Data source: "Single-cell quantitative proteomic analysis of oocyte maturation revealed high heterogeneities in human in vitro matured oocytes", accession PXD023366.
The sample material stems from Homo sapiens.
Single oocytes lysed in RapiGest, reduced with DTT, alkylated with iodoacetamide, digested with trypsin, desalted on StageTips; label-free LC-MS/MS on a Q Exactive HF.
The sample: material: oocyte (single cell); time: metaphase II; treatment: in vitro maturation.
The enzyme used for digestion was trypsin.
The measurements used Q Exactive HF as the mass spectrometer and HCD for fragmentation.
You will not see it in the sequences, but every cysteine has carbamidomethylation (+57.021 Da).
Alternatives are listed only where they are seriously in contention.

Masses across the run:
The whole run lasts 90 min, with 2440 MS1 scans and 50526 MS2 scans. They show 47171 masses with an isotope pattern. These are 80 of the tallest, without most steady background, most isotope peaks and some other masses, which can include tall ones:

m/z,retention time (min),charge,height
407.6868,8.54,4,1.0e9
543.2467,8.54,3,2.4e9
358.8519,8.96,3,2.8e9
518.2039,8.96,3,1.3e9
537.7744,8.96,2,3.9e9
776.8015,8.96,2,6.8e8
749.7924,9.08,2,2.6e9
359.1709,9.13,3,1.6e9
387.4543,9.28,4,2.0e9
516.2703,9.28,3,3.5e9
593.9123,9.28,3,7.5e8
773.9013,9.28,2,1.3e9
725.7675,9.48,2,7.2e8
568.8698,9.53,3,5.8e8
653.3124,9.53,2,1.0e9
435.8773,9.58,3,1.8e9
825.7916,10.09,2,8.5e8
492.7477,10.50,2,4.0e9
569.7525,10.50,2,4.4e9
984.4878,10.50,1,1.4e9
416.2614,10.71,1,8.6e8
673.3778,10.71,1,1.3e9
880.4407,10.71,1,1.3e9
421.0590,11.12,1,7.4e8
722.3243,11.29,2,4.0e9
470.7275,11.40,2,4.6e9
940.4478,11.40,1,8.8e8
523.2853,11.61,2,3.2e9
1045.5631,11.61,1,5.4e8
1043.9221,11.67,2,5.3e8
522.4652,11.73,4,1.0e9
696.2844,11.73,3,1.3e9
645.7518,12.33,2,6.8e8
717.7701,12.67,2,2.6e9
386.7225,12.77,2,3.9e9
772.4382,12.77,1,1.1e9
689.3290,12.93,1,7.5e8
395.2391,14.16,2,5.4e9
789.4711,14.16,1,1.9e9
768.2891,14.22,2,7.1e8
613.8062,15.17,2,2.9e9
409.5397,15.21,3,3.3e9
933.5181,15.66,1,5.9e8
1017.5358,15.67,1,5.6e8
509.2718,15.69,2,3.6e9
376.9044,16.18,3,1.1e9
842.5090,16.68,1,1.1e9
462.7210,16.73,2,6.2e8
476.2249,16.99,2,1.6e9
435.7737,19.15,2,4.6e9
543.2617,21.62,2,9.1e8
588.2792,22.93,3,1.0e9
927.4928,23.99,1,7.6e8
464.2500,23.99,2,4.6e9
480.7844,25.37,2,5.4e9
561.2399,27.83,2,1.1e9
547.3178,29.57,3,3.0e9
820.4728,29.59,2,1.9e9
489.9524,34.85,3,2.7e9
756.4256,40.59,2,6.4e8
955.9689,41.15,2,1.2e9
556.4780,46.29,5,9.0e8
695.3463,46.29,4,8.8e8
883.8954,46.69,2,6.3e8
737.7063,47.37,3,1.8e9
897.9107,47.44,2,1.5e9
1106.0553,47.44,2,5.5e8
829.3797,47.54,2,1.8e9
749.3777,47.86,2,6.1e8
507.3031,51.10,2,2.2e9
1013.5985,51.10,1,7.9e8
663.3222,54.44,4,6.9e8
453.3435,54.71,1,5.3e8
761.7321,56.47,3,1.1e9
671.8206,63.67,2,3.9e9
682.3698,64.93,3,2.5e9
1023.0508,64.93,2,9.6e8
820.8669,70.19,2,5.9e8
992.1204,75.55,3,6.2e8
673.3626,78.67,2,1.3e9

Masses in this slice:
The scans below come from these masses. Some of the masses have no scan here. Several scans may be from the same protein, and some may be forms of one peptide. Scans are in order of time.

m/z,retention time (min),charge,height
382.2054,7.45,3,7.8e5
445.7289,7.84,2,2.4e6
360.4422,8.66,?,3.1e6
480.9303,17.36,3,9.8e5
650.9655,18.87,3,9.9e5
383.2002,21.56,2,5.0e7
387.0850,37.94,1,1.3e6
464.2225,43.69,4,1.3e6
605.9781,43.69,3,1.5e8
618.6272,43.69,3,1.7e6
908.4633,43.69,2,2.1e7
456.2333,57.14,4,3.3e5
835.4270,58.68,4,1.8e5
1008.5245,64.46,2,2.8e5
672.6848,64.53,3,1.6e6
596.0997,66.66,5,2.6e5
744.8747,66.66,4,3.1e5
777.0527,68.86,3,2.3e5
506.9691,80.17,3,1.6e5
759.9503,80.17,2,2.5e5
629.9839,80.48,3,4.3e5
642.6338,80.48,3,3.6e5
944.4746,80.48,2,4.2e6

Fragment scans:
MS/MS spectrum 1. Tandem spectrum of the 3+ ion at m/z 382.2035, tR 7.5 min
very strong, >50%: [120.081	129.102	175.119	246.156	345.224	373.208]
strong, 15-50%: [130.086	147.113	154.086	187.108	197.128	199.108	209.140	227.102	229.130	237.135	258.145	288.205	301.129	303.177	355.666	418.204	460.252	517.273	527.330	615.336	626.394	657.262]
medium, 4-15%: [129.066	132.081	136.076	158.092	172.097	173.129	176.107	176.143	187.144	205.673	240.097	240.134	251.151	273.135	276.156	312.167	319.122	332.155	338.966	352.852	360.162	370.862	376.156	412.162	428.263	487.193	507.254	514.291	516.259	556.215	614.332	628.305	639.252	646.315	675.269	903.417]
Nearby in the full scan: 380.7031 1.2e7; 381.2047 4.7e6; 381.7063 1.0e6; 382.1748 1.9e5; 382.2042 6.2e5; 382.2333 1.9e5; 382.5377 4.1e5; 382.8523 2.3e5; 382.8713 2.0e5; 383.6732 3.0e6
Possible sequences:
1. LKEQEGDVAR	99%
From: Bcl-2-like protein 10 (BCL2L10, Q9HD36)
What each peak is:
m/z 158.092: y1-NH3+
m/z 175.119: y1+
m/z 229.130: y2-NH3+
m/z 246.156: y2+
m/z 345.224: y3+
m/z 460.252: y4+
m/z 507.254: y9-H2O++
m/z 516.259: y9++
m/z 517.273: y5+
m/z 628.305: y6-H2O+
m/z 646.315: y6+
m/z 903.417: y8+

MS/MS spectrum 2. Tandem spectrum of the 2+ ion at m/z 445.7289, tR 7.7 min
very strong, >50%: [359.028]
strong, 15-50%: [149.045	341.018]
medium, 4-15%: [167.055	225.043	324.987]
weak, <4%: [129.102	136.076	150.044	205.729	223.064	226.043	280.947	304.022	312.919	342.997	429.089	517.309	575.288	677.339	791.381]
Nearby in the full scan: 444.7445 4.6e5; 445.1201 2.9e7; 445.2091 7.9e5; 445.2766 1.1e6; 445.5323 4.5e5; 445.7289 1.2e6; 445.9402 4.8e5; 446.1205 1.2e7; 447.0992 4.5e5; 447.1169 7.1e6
Possible sequences:
1. VNCLQTR	90%
From: Afamin (AFM, P43652)
What each peak is:
m/z 517.309: y4+
m/z 677.339: y5+
m/z 791.381: y6+

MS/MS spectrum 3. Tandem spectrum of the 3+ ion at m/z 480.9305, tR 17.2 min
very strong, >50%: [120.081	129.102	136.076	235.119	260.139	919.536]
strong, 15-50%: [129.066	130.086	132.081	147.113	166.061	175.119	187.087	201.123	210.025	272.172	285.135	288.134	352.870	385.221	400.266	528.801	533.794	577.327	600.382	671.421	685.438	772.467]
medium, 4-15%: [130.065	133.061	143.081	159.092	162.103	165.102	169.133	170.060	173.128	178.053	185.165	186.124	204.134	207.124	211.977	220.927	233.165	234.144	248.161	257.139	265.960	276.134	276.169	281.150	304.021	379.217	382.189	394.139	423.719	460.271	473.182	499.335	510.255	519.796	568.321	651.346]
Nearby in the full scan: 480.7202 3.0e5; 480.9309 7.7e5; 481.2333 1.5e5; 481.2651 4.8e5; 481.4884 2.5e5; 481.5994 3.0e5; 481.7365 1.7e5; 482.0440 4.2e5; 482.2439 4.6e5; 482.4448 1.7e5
Possible sequences:
1. TWPHFTATVKPR	99%
From: N-acetylmuramoyl-L-alanine amidase (PGLYRP2, Q96PD5)
What each peak is:
m/z 120.081: imm(F)
m/z 159.092: imm(W)
m/z 173.128: TV-CO internal
m/z 175.119: y1+
m/z 201.123: TV internal
m/z 207.124: PH-CO internal
m/z 235.119: PH internal
m/z 257.139: HF-CO internal
m/z 260.139: a2+
m/z 272.172: y2+
m/z 285.135: HF internal
m/z 288.134: b2+
m/z 352.870: y9+++
m/z 382.189: PHF internal
m/z 385.221: y10+++
m/z 400.266: y3+
m/z 460.271: y8++
m/z 499.335: y4+
m/z 519.796: y9-H2O++
m/z 528.801: y9++
m/z 568.321: y10-H2O++
m/z 577.327: y10++
m/z 600.382: y5+
m/z 671.421: y6+
m/z 772.467: y7+
m/z 919.536: y8+

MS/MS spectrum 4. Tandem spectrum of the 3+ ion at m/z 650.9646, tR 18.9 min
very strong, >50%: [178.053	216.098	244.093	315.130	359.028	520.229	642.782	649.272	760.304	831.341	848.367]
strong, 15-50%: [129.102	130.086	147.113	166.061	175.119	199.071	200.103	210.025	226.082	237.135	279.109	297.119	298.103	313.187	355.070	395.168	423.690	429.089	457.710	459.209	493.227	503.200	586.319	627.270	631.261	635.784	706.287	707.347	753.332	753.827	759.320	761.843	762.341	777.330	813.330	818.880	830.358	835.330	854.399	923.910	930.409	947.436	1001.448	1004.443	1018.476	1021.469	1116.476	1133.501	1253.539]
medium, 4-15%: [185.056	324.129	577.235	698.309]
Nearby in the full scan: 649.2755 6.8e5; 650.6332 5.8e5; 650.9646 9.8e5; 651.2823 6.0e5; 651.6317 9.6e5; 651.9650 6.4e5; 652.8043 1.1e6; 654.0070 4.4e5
Possible sequences: none found

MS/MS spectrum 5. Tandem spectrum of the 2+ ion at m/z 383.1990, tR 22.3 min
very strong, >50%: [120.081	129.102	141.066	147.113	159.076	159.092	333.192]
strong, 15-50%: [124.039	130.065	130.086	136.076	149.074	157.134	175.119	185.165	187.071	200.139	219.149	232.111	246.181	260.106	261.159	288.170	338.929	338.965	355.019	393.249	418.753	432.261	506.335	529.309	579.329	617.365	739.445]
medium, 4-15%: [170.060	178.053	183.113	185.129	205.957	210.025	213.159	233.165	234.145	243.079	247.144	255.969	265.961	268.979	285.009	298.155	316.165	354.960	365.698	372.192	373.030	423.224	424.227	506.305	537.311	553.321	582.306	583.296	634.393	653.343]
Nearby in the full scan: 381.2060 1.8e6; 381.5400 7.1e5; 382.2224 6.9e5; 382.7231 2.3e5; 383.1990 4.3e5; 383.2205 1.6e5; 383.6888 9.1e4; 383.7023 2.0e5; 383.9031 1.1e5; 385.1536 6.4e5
Possible sequences:
1. DAFSLGR	75%
From: Bridge-like lipid transfer protein family member 3A (BLTP3A, Q6BDS2), if the peptide is right
What each peak is:
m/z 120.081: imm(F)
m/z 159.076: a2+
m/z 175.119: y1+
m/z 187.071: b2+
m/z 432.261: y4+
m/z 579.329: y5+

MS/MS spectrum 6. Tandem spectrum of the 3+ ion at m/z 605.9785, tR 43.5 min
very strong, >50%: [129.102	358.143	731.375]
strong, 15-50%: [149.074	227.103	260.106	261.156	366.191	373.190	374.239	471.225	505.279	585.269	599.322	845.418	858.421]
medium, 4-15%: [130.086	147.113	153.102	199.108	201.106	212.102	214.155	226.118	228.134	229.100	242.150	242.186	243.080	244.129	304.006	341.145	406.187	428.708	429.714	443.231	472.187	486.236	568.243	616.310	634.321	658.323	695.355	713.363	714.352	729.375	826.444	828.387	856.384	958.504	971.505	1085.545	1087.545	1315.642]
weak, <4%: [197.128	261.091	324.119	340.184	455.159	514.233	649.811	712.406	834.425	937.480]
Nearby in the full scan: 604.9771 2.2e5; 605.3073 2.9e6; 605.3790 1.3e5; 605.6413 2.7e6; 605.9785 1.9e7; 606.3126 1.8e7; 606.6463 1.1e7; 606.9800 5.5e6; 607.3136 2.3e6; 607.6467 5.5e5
Possible sequences:
1. MQLKPMEINPEMLNK	99%
From: Ubiquitin carboxyl-terminal hydrolase isozyme L1 (UCHL1, P09936)
What each peak is:
m/z 129.102: y1-H2O+
m/z 130.086: y1-NH3+
m/z 147.113: y1+
m/z 199.108: PE-CO internal
m/z 201.106: PM-CO internal
m/z 212.102: NP internal
m/z 214.155: QL-CO internal
m/z 227.103: PE internal
m/z 228.134: IN internal
m/z 229.100: PM internal
m/z 242.150: QL internal
m/z 242.186: LK internal
m/z 243.080: b2-NH3+
m/z 244.129: y2-NH3+
m/z 260.106: b2+
m/z 261.091: ME internal
m/z 261.156: y2+
m/z 341.145: NPE internal
m/z 358.143: PME internal
m/z 366.191: y6++
m/z 373.190: b3+
m/z 374.239: y3+
m/z 429.714: b7++
m/z 471.225: PMEI internal
m/z 472.187: NPEM internal
m/z 486.236: KPME internal
m/z 505.279: y4+
m/z 585.269: PMEIN internal
m/z 616.310: y5-H2O+
m/z 634.321: y5+
m/z 649.811: y11-NH3++
m/z 658.323: y11++
m/z 713.363: y6-H2O+
m/z 714.352: y6-NH3+
m/z 729.375: b6+
m/z 731.375: y6+
m/z 828.387: y7-NH3+
m/z 834.425: y14-NH3++
m/z 845.418: y7+
m/z 858.421: b7+
m/z 958.504: y8+
m/z 971.505: b8+
m/z 1085.545: b9+
m/z 1087.545: y9+
m/z 1315.642: y11+

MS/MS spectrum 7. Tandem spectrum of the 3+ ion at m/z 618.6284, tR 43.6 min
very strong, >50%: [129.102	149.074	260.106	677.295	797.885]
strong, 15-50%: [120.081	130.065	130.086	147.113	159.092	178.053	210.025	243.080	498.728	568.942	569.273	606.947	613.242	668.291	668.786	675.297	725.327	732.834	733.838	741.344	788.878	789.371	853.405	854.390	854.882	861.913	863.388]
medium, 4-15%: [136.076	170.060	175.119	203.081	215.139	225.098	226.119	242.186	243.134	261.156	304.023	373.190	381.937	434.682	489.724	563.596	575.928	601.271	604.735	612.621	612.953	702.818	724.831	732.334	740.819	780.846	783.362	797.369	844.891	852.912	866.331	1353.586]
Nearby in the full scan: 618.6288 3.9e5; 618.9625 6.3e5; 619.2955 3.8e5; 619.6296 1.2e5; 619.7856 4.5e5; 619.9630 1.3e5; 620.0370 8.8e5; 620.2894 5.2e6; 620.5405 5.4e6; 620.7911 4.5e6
Relative to scan 6, this peptide measures about 37.95 Da heavier. Shared peaks include that scan's b2+, b3+, y1+ and y2+. Moved by the same mass, divided by the ion's charge: that scan's y11+ to 1353.586, y11++ to 677.295.
Possible sequences:
1. MQLKPMEINPEMLNK + a potassium ion in place of a proton (+37.956 Da) (site open)	90%
From: Ubiquitin carboxyl-terminal hydrolase isozyme L1 (UCHL1, P09936)
What each peak is:
m/z 129.102: y1-H2O+
m/z 130.086: y1-NH3+
m/z 147.113: y1+
m/z 215.139: EI-CO internal
m/z 242.186: LK internal
m/z 243.080: b2-NH3+
m/z 243.134: EI internal
m/z 260.106: b2+
m/z 261.156: y2+
m/z 373.190: b3+
m/z 489.724: y8-H2O++
m/z 498.728: y8++
m/z 612.621: p-H2O+++
m/z 612.953: p-NH3+++
m/z 668.291: y11-H2O++
m/z 668.786: y11-NH3++
m/z 675.297: b11++
m/z 677.295: y11++
m/z 732.334: y12-H2O++
m/z 732.834: y12-NH3++
m/z 740.819: b12++
m/z 741.344: y12++
m/z 788.878: y13-H2O++
m/z 789.371: y13-NH3++
m/z 797.369: b13++
m/z 797.885: y13++
m/z 852.912: y14-H2O++
m/z 853.405: y14-NH3++
m/z 854.390: b14++
m/z 861.913: y14++
m/z 866.331: y7-NH3+
m/z 1353.586: y11+

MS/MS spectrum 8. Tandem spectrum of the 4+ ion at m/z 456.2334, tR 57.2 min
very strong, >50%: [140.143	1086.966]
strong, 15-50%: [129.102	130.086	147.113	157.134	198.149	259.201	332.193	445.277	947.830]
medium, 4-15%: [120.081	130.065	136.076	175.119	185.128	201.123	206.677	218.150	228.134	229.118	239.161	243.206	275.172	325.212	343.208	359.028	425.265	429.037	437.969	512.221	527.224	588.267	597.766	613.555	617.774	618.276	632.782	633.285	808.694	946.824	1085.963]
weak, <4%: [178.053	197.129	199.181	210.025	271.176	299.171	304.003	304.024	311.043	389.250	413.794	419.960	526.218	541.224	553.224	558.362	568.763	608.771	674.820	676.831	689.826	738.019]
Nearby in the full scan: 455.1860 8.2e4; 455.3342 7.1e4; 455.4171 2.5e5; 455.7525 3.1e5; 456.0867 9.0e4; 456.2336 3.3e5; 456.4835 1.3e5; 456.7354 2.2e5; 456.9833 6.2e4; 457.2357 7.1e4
Possible sequences:
1. ALESPERPFLAILGGAK with an iron(III) ion in place of three protons (+52.911 Da); the site is not settled	40%
From: Phosphoglycerate kinase 1 (PGK1, P00558), if the peptide is right
What each peak is:
m/z 120.081: imm(F)
m/z 129.102: y1-H2O+
m/z 130.086: y1-NH3+
m/z 147.113: y1+
m/z 157.134: a2+
m/z 185.128: b2+
m/z 201.123: y2-NH3+
m/z 218.150: y2+
m/z 228.134: LGG internal
m/z 275.172: y3+
m/z 299.171: LGGA internal
m/z 332.193: y4+
m/z 445.277: y5+
m/z 558.362: y6+
m/z 632.782: b11++

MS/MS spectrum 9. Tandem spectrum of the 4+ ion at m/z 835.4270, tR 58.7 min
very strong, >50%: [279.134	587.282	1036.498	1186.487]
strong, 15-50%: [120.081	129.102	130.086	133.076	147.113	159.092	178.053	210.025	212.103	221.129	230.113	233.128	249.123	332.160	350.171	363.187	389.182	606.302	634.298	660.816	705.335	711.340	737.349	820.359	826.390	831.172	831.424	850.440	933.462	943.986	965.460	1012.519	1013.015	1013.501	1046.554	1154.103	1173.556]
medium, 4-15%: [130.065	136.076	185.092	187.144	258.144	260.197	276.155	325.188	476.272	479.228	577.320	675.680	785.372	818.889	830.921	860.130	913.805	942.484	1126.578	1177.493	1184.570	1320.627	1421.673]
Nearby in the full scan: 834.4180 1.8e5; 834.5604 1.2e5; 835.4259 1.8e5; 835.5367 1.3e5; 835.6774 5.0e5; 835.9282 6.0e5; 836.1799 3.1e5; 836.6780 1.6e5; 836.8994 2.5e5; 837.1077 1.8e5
Possible sequences: unidentified

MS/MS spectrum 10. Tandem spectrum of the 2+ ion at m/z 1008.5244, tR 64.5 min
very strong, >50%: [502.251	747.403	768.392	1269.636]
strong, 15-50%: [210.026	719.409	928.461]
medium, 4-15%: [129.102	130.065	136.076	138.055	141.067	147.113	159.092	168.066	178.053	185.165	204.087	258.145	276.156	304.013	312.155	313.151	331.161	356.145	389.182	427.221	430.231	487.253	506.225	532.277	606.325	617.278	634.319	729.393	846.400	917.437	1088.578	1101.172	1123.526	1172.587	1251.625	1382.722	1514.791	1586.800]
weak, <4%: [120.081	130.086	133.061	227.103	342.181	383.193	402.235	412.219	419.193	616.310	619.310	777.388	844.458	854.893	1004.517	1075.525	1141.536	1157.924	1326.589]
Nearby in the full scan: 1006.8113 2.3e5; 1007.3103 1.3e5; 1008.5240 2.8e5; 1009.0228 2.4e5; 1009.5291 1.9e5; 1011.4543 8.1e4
Possible sequences:
1. KSDVGFLPPFPTLDPEEK	99%
From: Afamin (AFM, P43652)
What each peak is:
m/z 120.081: imm(F)
m/z 129.102: y1-H2O+
m/z 130.086: y1-NH3+
m/z 147.113: y1+
m/z 227.103: PE internal
m/z 258.145: y2-H2O+
m/z 276.156: y2+
m/z 313.151: b3-H2O+
m/z 331.161: b3+
m/z 342.181: PPF internal
m/z 356.145: PEE internal
m/z 402.235: a4+
m/z 412.219: b4-H2O+
m/z 419.193: DVGF internal
m/z 427.221: PTLD internal
m/z 430.231: b4+
m/z 487.253: b5+
m/z 502.251: y4+
m/z 606.325: a6+
m/z 616.310: b6-H2O+
m/z 617.278: y5+
m/z 634.319: b6+
m/z 719.409: a7+
m/z 729.393: b7-H2O+
m/z 747.403: b7+
m/z 844.458: b8+
m/z 928.461: y8+
m/z 1075.525: y9+
m/z 1088.578: b10+
m/z 1172.587: y10+
m/z 1251.625: y11-H2O+
m/z 1269.636: y11+
m/z 1382.722: y12+
m/z 1514.791: b14+
m/z 1586.800: y14+

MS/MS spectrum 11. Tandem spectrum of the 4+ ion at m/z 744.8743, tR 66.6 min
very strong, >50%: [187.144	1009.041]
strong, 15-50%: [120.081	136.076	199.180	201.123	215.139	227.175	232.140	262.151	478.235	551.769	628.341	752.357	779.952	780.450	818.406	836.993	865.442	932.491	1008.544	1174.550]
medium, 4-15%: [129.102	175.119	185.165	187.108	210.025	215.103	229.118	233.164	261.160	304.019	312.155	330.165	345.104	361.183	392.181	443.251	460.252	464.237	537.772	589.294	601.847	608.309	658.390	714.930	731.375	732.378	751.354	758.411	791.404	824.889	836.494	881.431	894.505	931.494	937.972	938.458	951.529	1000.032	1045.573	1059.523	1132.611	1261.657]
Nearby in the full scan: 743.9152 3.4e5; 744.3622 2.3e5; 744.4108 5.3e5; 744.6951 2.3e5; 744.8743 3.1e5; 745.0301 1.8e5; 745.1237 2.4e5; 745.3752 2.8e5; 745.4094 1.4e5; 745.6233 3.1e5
Possible sequences:
1. VDDKVNFHFILFNNVDGHLYELDGR	99%
From: Ubiquitin carboxyl-terminal hydrolase isozyme L1 (UCHL1, P09936)
What each peak is:
m/z 120.081: imm(F)
m/z 136.076: imm(Y)
m/z 175.119: y1+
m/z 187.108: a2+
m/z 215.103: b2+
m/z 232.140: y2+
m/z 460.252: y4+
m/z 478.235: b8++
m/z 551.769: b9++
m/z 589.294: y5+
m/z 608.309: b10++
m/z 751.354: y13++
m/z 752.357: y6+
m/z 818.406: b7+
m/z 824.889: y14++
m/z 865.442: y7+
m/z 881.431: y15++
m/z 937.972: y16++
m/z 1059.523: y9+
m/z 1174.550: y10+

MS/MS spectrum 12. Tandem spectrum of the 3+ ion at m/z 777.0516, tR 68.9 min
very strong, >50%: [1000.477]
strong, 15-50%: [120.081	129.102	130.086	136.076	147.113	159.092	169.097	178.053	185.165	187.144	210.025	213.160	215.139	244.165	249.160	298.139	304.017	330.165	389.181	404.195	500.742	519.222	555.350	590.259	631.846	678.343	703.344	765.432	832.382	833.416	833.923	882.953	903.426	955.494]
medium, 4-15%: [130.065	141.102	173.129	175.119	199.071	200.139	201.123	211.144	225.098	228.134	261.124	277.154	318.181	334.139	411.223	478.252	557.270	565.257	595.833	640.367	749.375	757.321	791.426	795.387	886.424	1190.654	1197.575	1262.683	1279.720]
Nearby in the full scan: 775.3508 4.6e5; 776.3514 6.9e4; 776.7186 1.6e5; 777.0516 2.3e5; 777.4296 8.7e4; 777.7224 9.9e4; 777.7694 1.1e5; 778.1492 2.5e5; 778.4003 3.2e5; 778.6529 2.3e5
Possible sequences:
1. TLDLSNNQLSEIPAELADCPK with an M+1 precursor	90%
From: Leucine-rich repeat-containing protein 47 (LRRC47, Q8N1G4)
What each peak is:
m/z 129.102: y1-H2O+
m/z 130.086: y1-NH3+
m/z 147.113: y1+
m/z 187.144: a2+
m/z 215.139: b2+
m/z 244.165: y2+
m/z 298.139: PAE internal
m/z 330.165: b3+
m/z 404.195: y3+
m/z 411.223: EIPA internal
m/z 500.742: y9++
m/z 519.222: y4+
m/z 590.259: y5+
m/z 703.344: y6+
m/z 832.382: y7+
m/z 886.424: b8+
m/z 903.426: y8+
m/z 1000.477: y9+
m/z 1197.575: b11-H2O+

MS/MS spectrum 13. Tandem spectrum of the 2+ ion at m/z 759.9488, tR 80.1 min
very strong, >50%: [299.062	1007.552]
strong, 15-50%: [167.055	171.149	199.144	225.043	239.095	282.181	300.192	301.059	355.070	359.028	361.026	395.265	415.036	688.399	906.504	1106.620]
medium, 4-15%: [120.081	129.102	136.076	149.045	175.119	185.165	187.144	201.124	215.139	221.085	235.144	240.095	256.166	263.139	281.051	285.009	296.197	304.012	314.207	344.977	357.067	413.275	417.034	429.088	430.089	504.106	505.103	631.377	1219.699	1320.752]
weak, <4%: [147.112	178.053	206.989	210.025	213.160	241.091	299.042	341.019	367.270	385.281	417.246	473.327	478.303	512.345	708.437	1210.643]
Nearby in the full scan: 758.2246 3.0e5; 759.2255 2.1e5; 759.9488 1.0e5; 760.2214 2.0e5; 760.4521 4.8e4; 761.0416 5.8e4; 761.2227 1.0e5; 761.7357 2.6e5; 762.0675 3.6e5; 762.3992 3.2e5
Possible sequences:
1. VVTLVTFAGTLLER	99%
From: Bcl-2-like protein 10 (BCL2L10, Q9HD36)
What each peak is:
m/z 120.081: imm(F)
m/z 171.149: a2+
m/z 175.119: y1+
m/z 199.144: b2+
m/z 282.181: b3-H2O+
m/z 296.197: VTL-H2O internal
m/z 300.192: b3+
m/z 314.207: VTL internal
m/z 385.281: a4+
m/z 395.265: b4-H2O+
m/z 413.275: b4+
m/z 417.246: y3+
m/z 512.345: b5+
m/z 631.377: y5+
m/z 688.399: y6+
m/z 906.504: y8+
m/z 1007.552: y9+
m/z 1106.620: y10+
m/z 1219.699: y11+
m/z 1320.752: y12+

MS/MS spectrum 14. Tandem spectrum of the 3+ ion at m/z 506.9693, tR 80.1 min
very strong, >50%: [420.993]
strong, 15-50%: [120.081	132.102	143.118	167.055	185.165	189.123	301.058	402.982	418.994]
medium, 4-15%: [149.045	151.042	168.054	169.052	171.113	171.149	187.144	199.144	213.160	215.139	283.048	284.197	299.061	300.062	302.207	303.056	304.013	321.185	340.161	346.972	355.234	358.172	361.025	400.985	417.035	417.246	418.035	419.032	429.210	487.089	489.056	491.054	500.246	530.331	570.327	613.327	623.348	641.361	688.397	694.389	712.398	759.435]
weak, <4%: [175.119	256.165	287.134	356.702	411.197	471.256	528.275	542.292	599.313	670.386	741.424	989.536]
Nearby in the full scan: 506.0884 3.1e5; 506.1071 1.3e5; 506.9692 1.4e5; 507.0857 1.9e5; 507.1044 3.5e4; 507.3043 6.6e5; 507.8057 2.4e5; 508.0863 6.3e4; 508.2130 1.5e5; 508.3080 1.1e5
The same neutral mass as scan 13, in a different charge state and at about the same time. Shared peaks include that scan's b2+, y1+, y3+ and y6+.
Possible sequences:
1. VVTLVTFAGTLLER	90%
From: Bcl-2-like protein 10 (BCL2L10, Q9HD36)
What each peak is:
m/z 120.081: imm(F)
m/z 171.149: a2+
m/z 175.119: y1+
m/z 199.144: b2+
m/z 287.134: y2-NH3+
m/z 417.246: y3+
m/z 530.331: y4+
m/z 670.386: y6-H2O+
m/z 688.397: y6+
m/z 741.424: y7-H2O+
m/z 759.435: y7+
m/z 989.536: y9-H2O+

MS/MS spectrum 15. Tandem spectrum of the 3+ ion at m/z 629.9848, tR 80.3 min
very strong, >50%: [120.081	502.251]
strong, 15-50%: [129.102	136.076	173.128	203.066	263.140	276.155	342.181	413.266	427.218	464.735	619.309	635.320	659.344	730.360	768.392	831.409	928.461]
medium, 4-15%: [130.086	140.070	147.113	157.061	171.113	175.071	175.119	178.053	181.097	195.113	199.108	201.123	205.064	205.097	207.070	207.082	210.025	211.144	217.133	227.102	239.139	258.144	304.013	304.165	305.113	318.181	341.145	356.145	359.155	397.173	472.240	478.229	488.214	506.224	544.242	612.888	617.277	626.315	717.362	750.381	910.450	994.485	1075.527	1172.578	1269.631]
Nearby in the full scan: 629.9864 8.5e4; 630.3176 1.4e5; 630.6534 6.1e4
Against scan 10, this peptide measures about 128.10 Da lighter. Recurring here: scan 10's y1+, y2+, y4+, y5+, y8+, y9+, y10+ and y11+. Shifted by that mass: that scan's b3+ to 203.066 (b2+ here), b5+ to 359.155 (b4+ here), b6+ to 506.224 (b5+ here), b7+ to 619.309 (b6+ here).
Possible sequences:
1. SDVGFLPPFPTLDPEEK	99%
From: Afamin (AFM, P43652)
What each peak is:
m/z 120.081: imm(F)
m/z 129.102: y1-H2O+
m/z 130.086: y1-NH3+
m/z 147.113: y1+
m/z 171.113: PT-CO internal
m/z 175.071: a2+
m/z 181.097: PT-H2O internal
m/z 195.113: PP internal
m/z 199.108: PT internal
m/z 203.066: b2+
m/z 205.097: GF internal
m/z 211.144: LP internal
m/z 227.102: PE internal
m/z 258.144: y2-H2O+
m/z 276.155: y2+
m/z 304.165: VGF internal
m/z 318.181: GFL internal
m/z 341.145: b4-H2O+
m/z 342.181: PPF internal
m/z 356.145: PEE internal
m/z 359.155: b4+
m/z 427.218: PTLD internal
m/z 464.735: y8++
m/z 478.229: a5+
m/z 488.214: b5-H2O+
m/z 502.251: y4+
m/z 506.224: b5+
m/z 617.277: y5+
m/z 619.309: b6+
m/z 626.315: y11-H2O++
m/z 635.320: y11++
m/z 730.360: y6+
m/z 831.409: y7+
m/z 910.450: y8-H2O+
m/z 928.461: y8+
m/z 1075.527: y9+
m/z 1172.578: y10+
m/z 1269.631: y11+

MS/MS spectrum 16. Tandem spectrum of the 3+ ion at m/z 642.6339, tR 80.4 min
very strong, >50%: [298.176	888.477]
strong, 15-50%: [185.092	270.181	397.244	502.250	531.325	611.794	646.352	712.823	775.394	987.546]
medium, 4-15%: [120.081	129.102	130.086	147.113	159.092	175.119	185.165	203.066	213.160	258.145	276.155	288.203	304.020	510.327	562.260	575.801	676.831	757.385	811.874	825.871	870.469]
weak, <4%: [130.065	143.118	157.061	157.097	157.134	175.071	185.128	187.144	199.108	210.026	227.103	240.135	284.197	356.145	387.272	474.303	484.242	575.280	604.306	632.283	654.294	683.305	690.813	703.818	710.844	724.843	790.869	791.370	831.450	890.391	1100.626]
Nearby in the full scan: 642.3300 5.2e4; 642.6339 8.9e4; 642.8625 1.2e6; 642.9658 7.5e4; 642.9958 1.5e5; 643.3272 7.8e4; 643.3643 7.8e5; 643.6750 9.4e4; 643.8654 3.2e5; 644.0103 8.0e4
Possible sequences:
1. SDVGFLPPFPTLDPEEK, carrying a calcium ion in place of two protons (+37.947 Da) at an undetermined site	40%
From: Afamin (AFM, P43652), if the peptide is right
What each peak is:
m/z 120.081: imm(F)
m/z 129.102: y1-H2O+
m/z 130.086: y1-NH3+
m/z 147.113: y1+
m/z 175.071: a2+
m/z 203.066: b2+
m/z 258.145: y2-H2O+
m/z 276.155: y2+
m/z 484.242: y4-H2O+
m/z 502.250: y4+
m/z 575.280: y15+++
m/z 654.294: y11++

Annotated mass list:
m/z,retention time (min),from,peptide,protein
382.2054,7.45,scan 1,LKEQEGDVAR,BCL2L10
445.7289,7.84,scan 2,VNCLQTR,AFM
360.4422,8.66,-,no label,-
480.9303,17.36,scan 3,TWPHFTATVKPR,PGLYRP2
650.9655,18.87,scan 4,no label,-
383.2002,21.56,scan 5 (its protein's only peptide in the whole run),DAFSLGR (uncertain),"BLTP3A, if the peptide is right (rests on one peptide)"
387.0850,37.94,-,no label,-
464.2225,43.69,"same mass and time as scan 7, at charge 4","MQLKPMEINPEMLNK plus a potassium ion in place of a proton (+37.956 Da), site not determined",UCHL1
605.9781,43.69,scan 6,MQLKPMEINPEMLNK,UCHL1
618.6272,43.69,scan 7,MQLKPMEINPEMLNK + a potassium ion in place of a proton (+37.956 Da) (site open),UCHL1
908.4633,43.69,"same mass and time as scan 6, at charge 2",MQLKPMEINPEMLNK,UCHL1
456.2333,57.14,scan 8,ALESPERPFLAILGGAK with an iron(III) ion in place of three protons (+52.911 Da) (unlocalised) (only a guess),"PGK1, if the peptide is right"
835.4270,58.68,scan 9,no label,-
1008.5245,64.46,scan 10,KSDVGFLPPFPTLDPEEK,AFM
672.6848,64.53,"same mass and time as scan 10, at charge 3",KSDVGFLPPFPTLDPEEK,AFM
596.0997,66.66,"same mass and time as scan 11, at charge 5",VDDKVNFHFILFNNVDGHLYELDGR,UCHL1
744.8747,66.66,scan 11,VDDKVNFHFILFNNVDGHLYELDGR,UCHL1
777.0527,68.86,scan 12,TLDLSNNQLSEIPAELADCPK with an M+1 precursor,LRRC47
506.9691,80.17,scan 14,VVTLVTFAGTLLER,BCL2L10
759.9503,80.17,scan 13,VVTLVTFAGTLLER,BCL2L10
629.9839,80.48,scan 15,SDVGFLPPFPTLDPEEK,AFM
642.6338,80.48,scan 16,SDVGFLPPFPTLDPEEK with a calcium ion in place of two protons (+37.947 Da) (unlocalised) (only a guess),"AFM, if the peptide is right"
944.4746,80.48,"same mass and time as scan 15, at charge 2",SDVGFLPPFPTLDPEEK,AFM

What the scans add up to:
- Scans 1, 13 and 14: 2 peptides of Bcl-2-like protein 10 (BCL2L10, Q9HD36). These scans cover residues 97-110 and 127-136 of its 204 residues.
- Scans 2, 10 and 15: 3 peptides of Afamin (AFM, P43652). These scans cover residues 130-147 and 199-205 of its 599 residues. Scan 16 may belong here too.
- Scans 6, 7 and 11: 2 peptides of Ubiquitin carboxyl-terminal hydrolase isozyme L1 (UCHL1, P09936). These scans cover residues 1-15 and 154-178 of its 223 residues.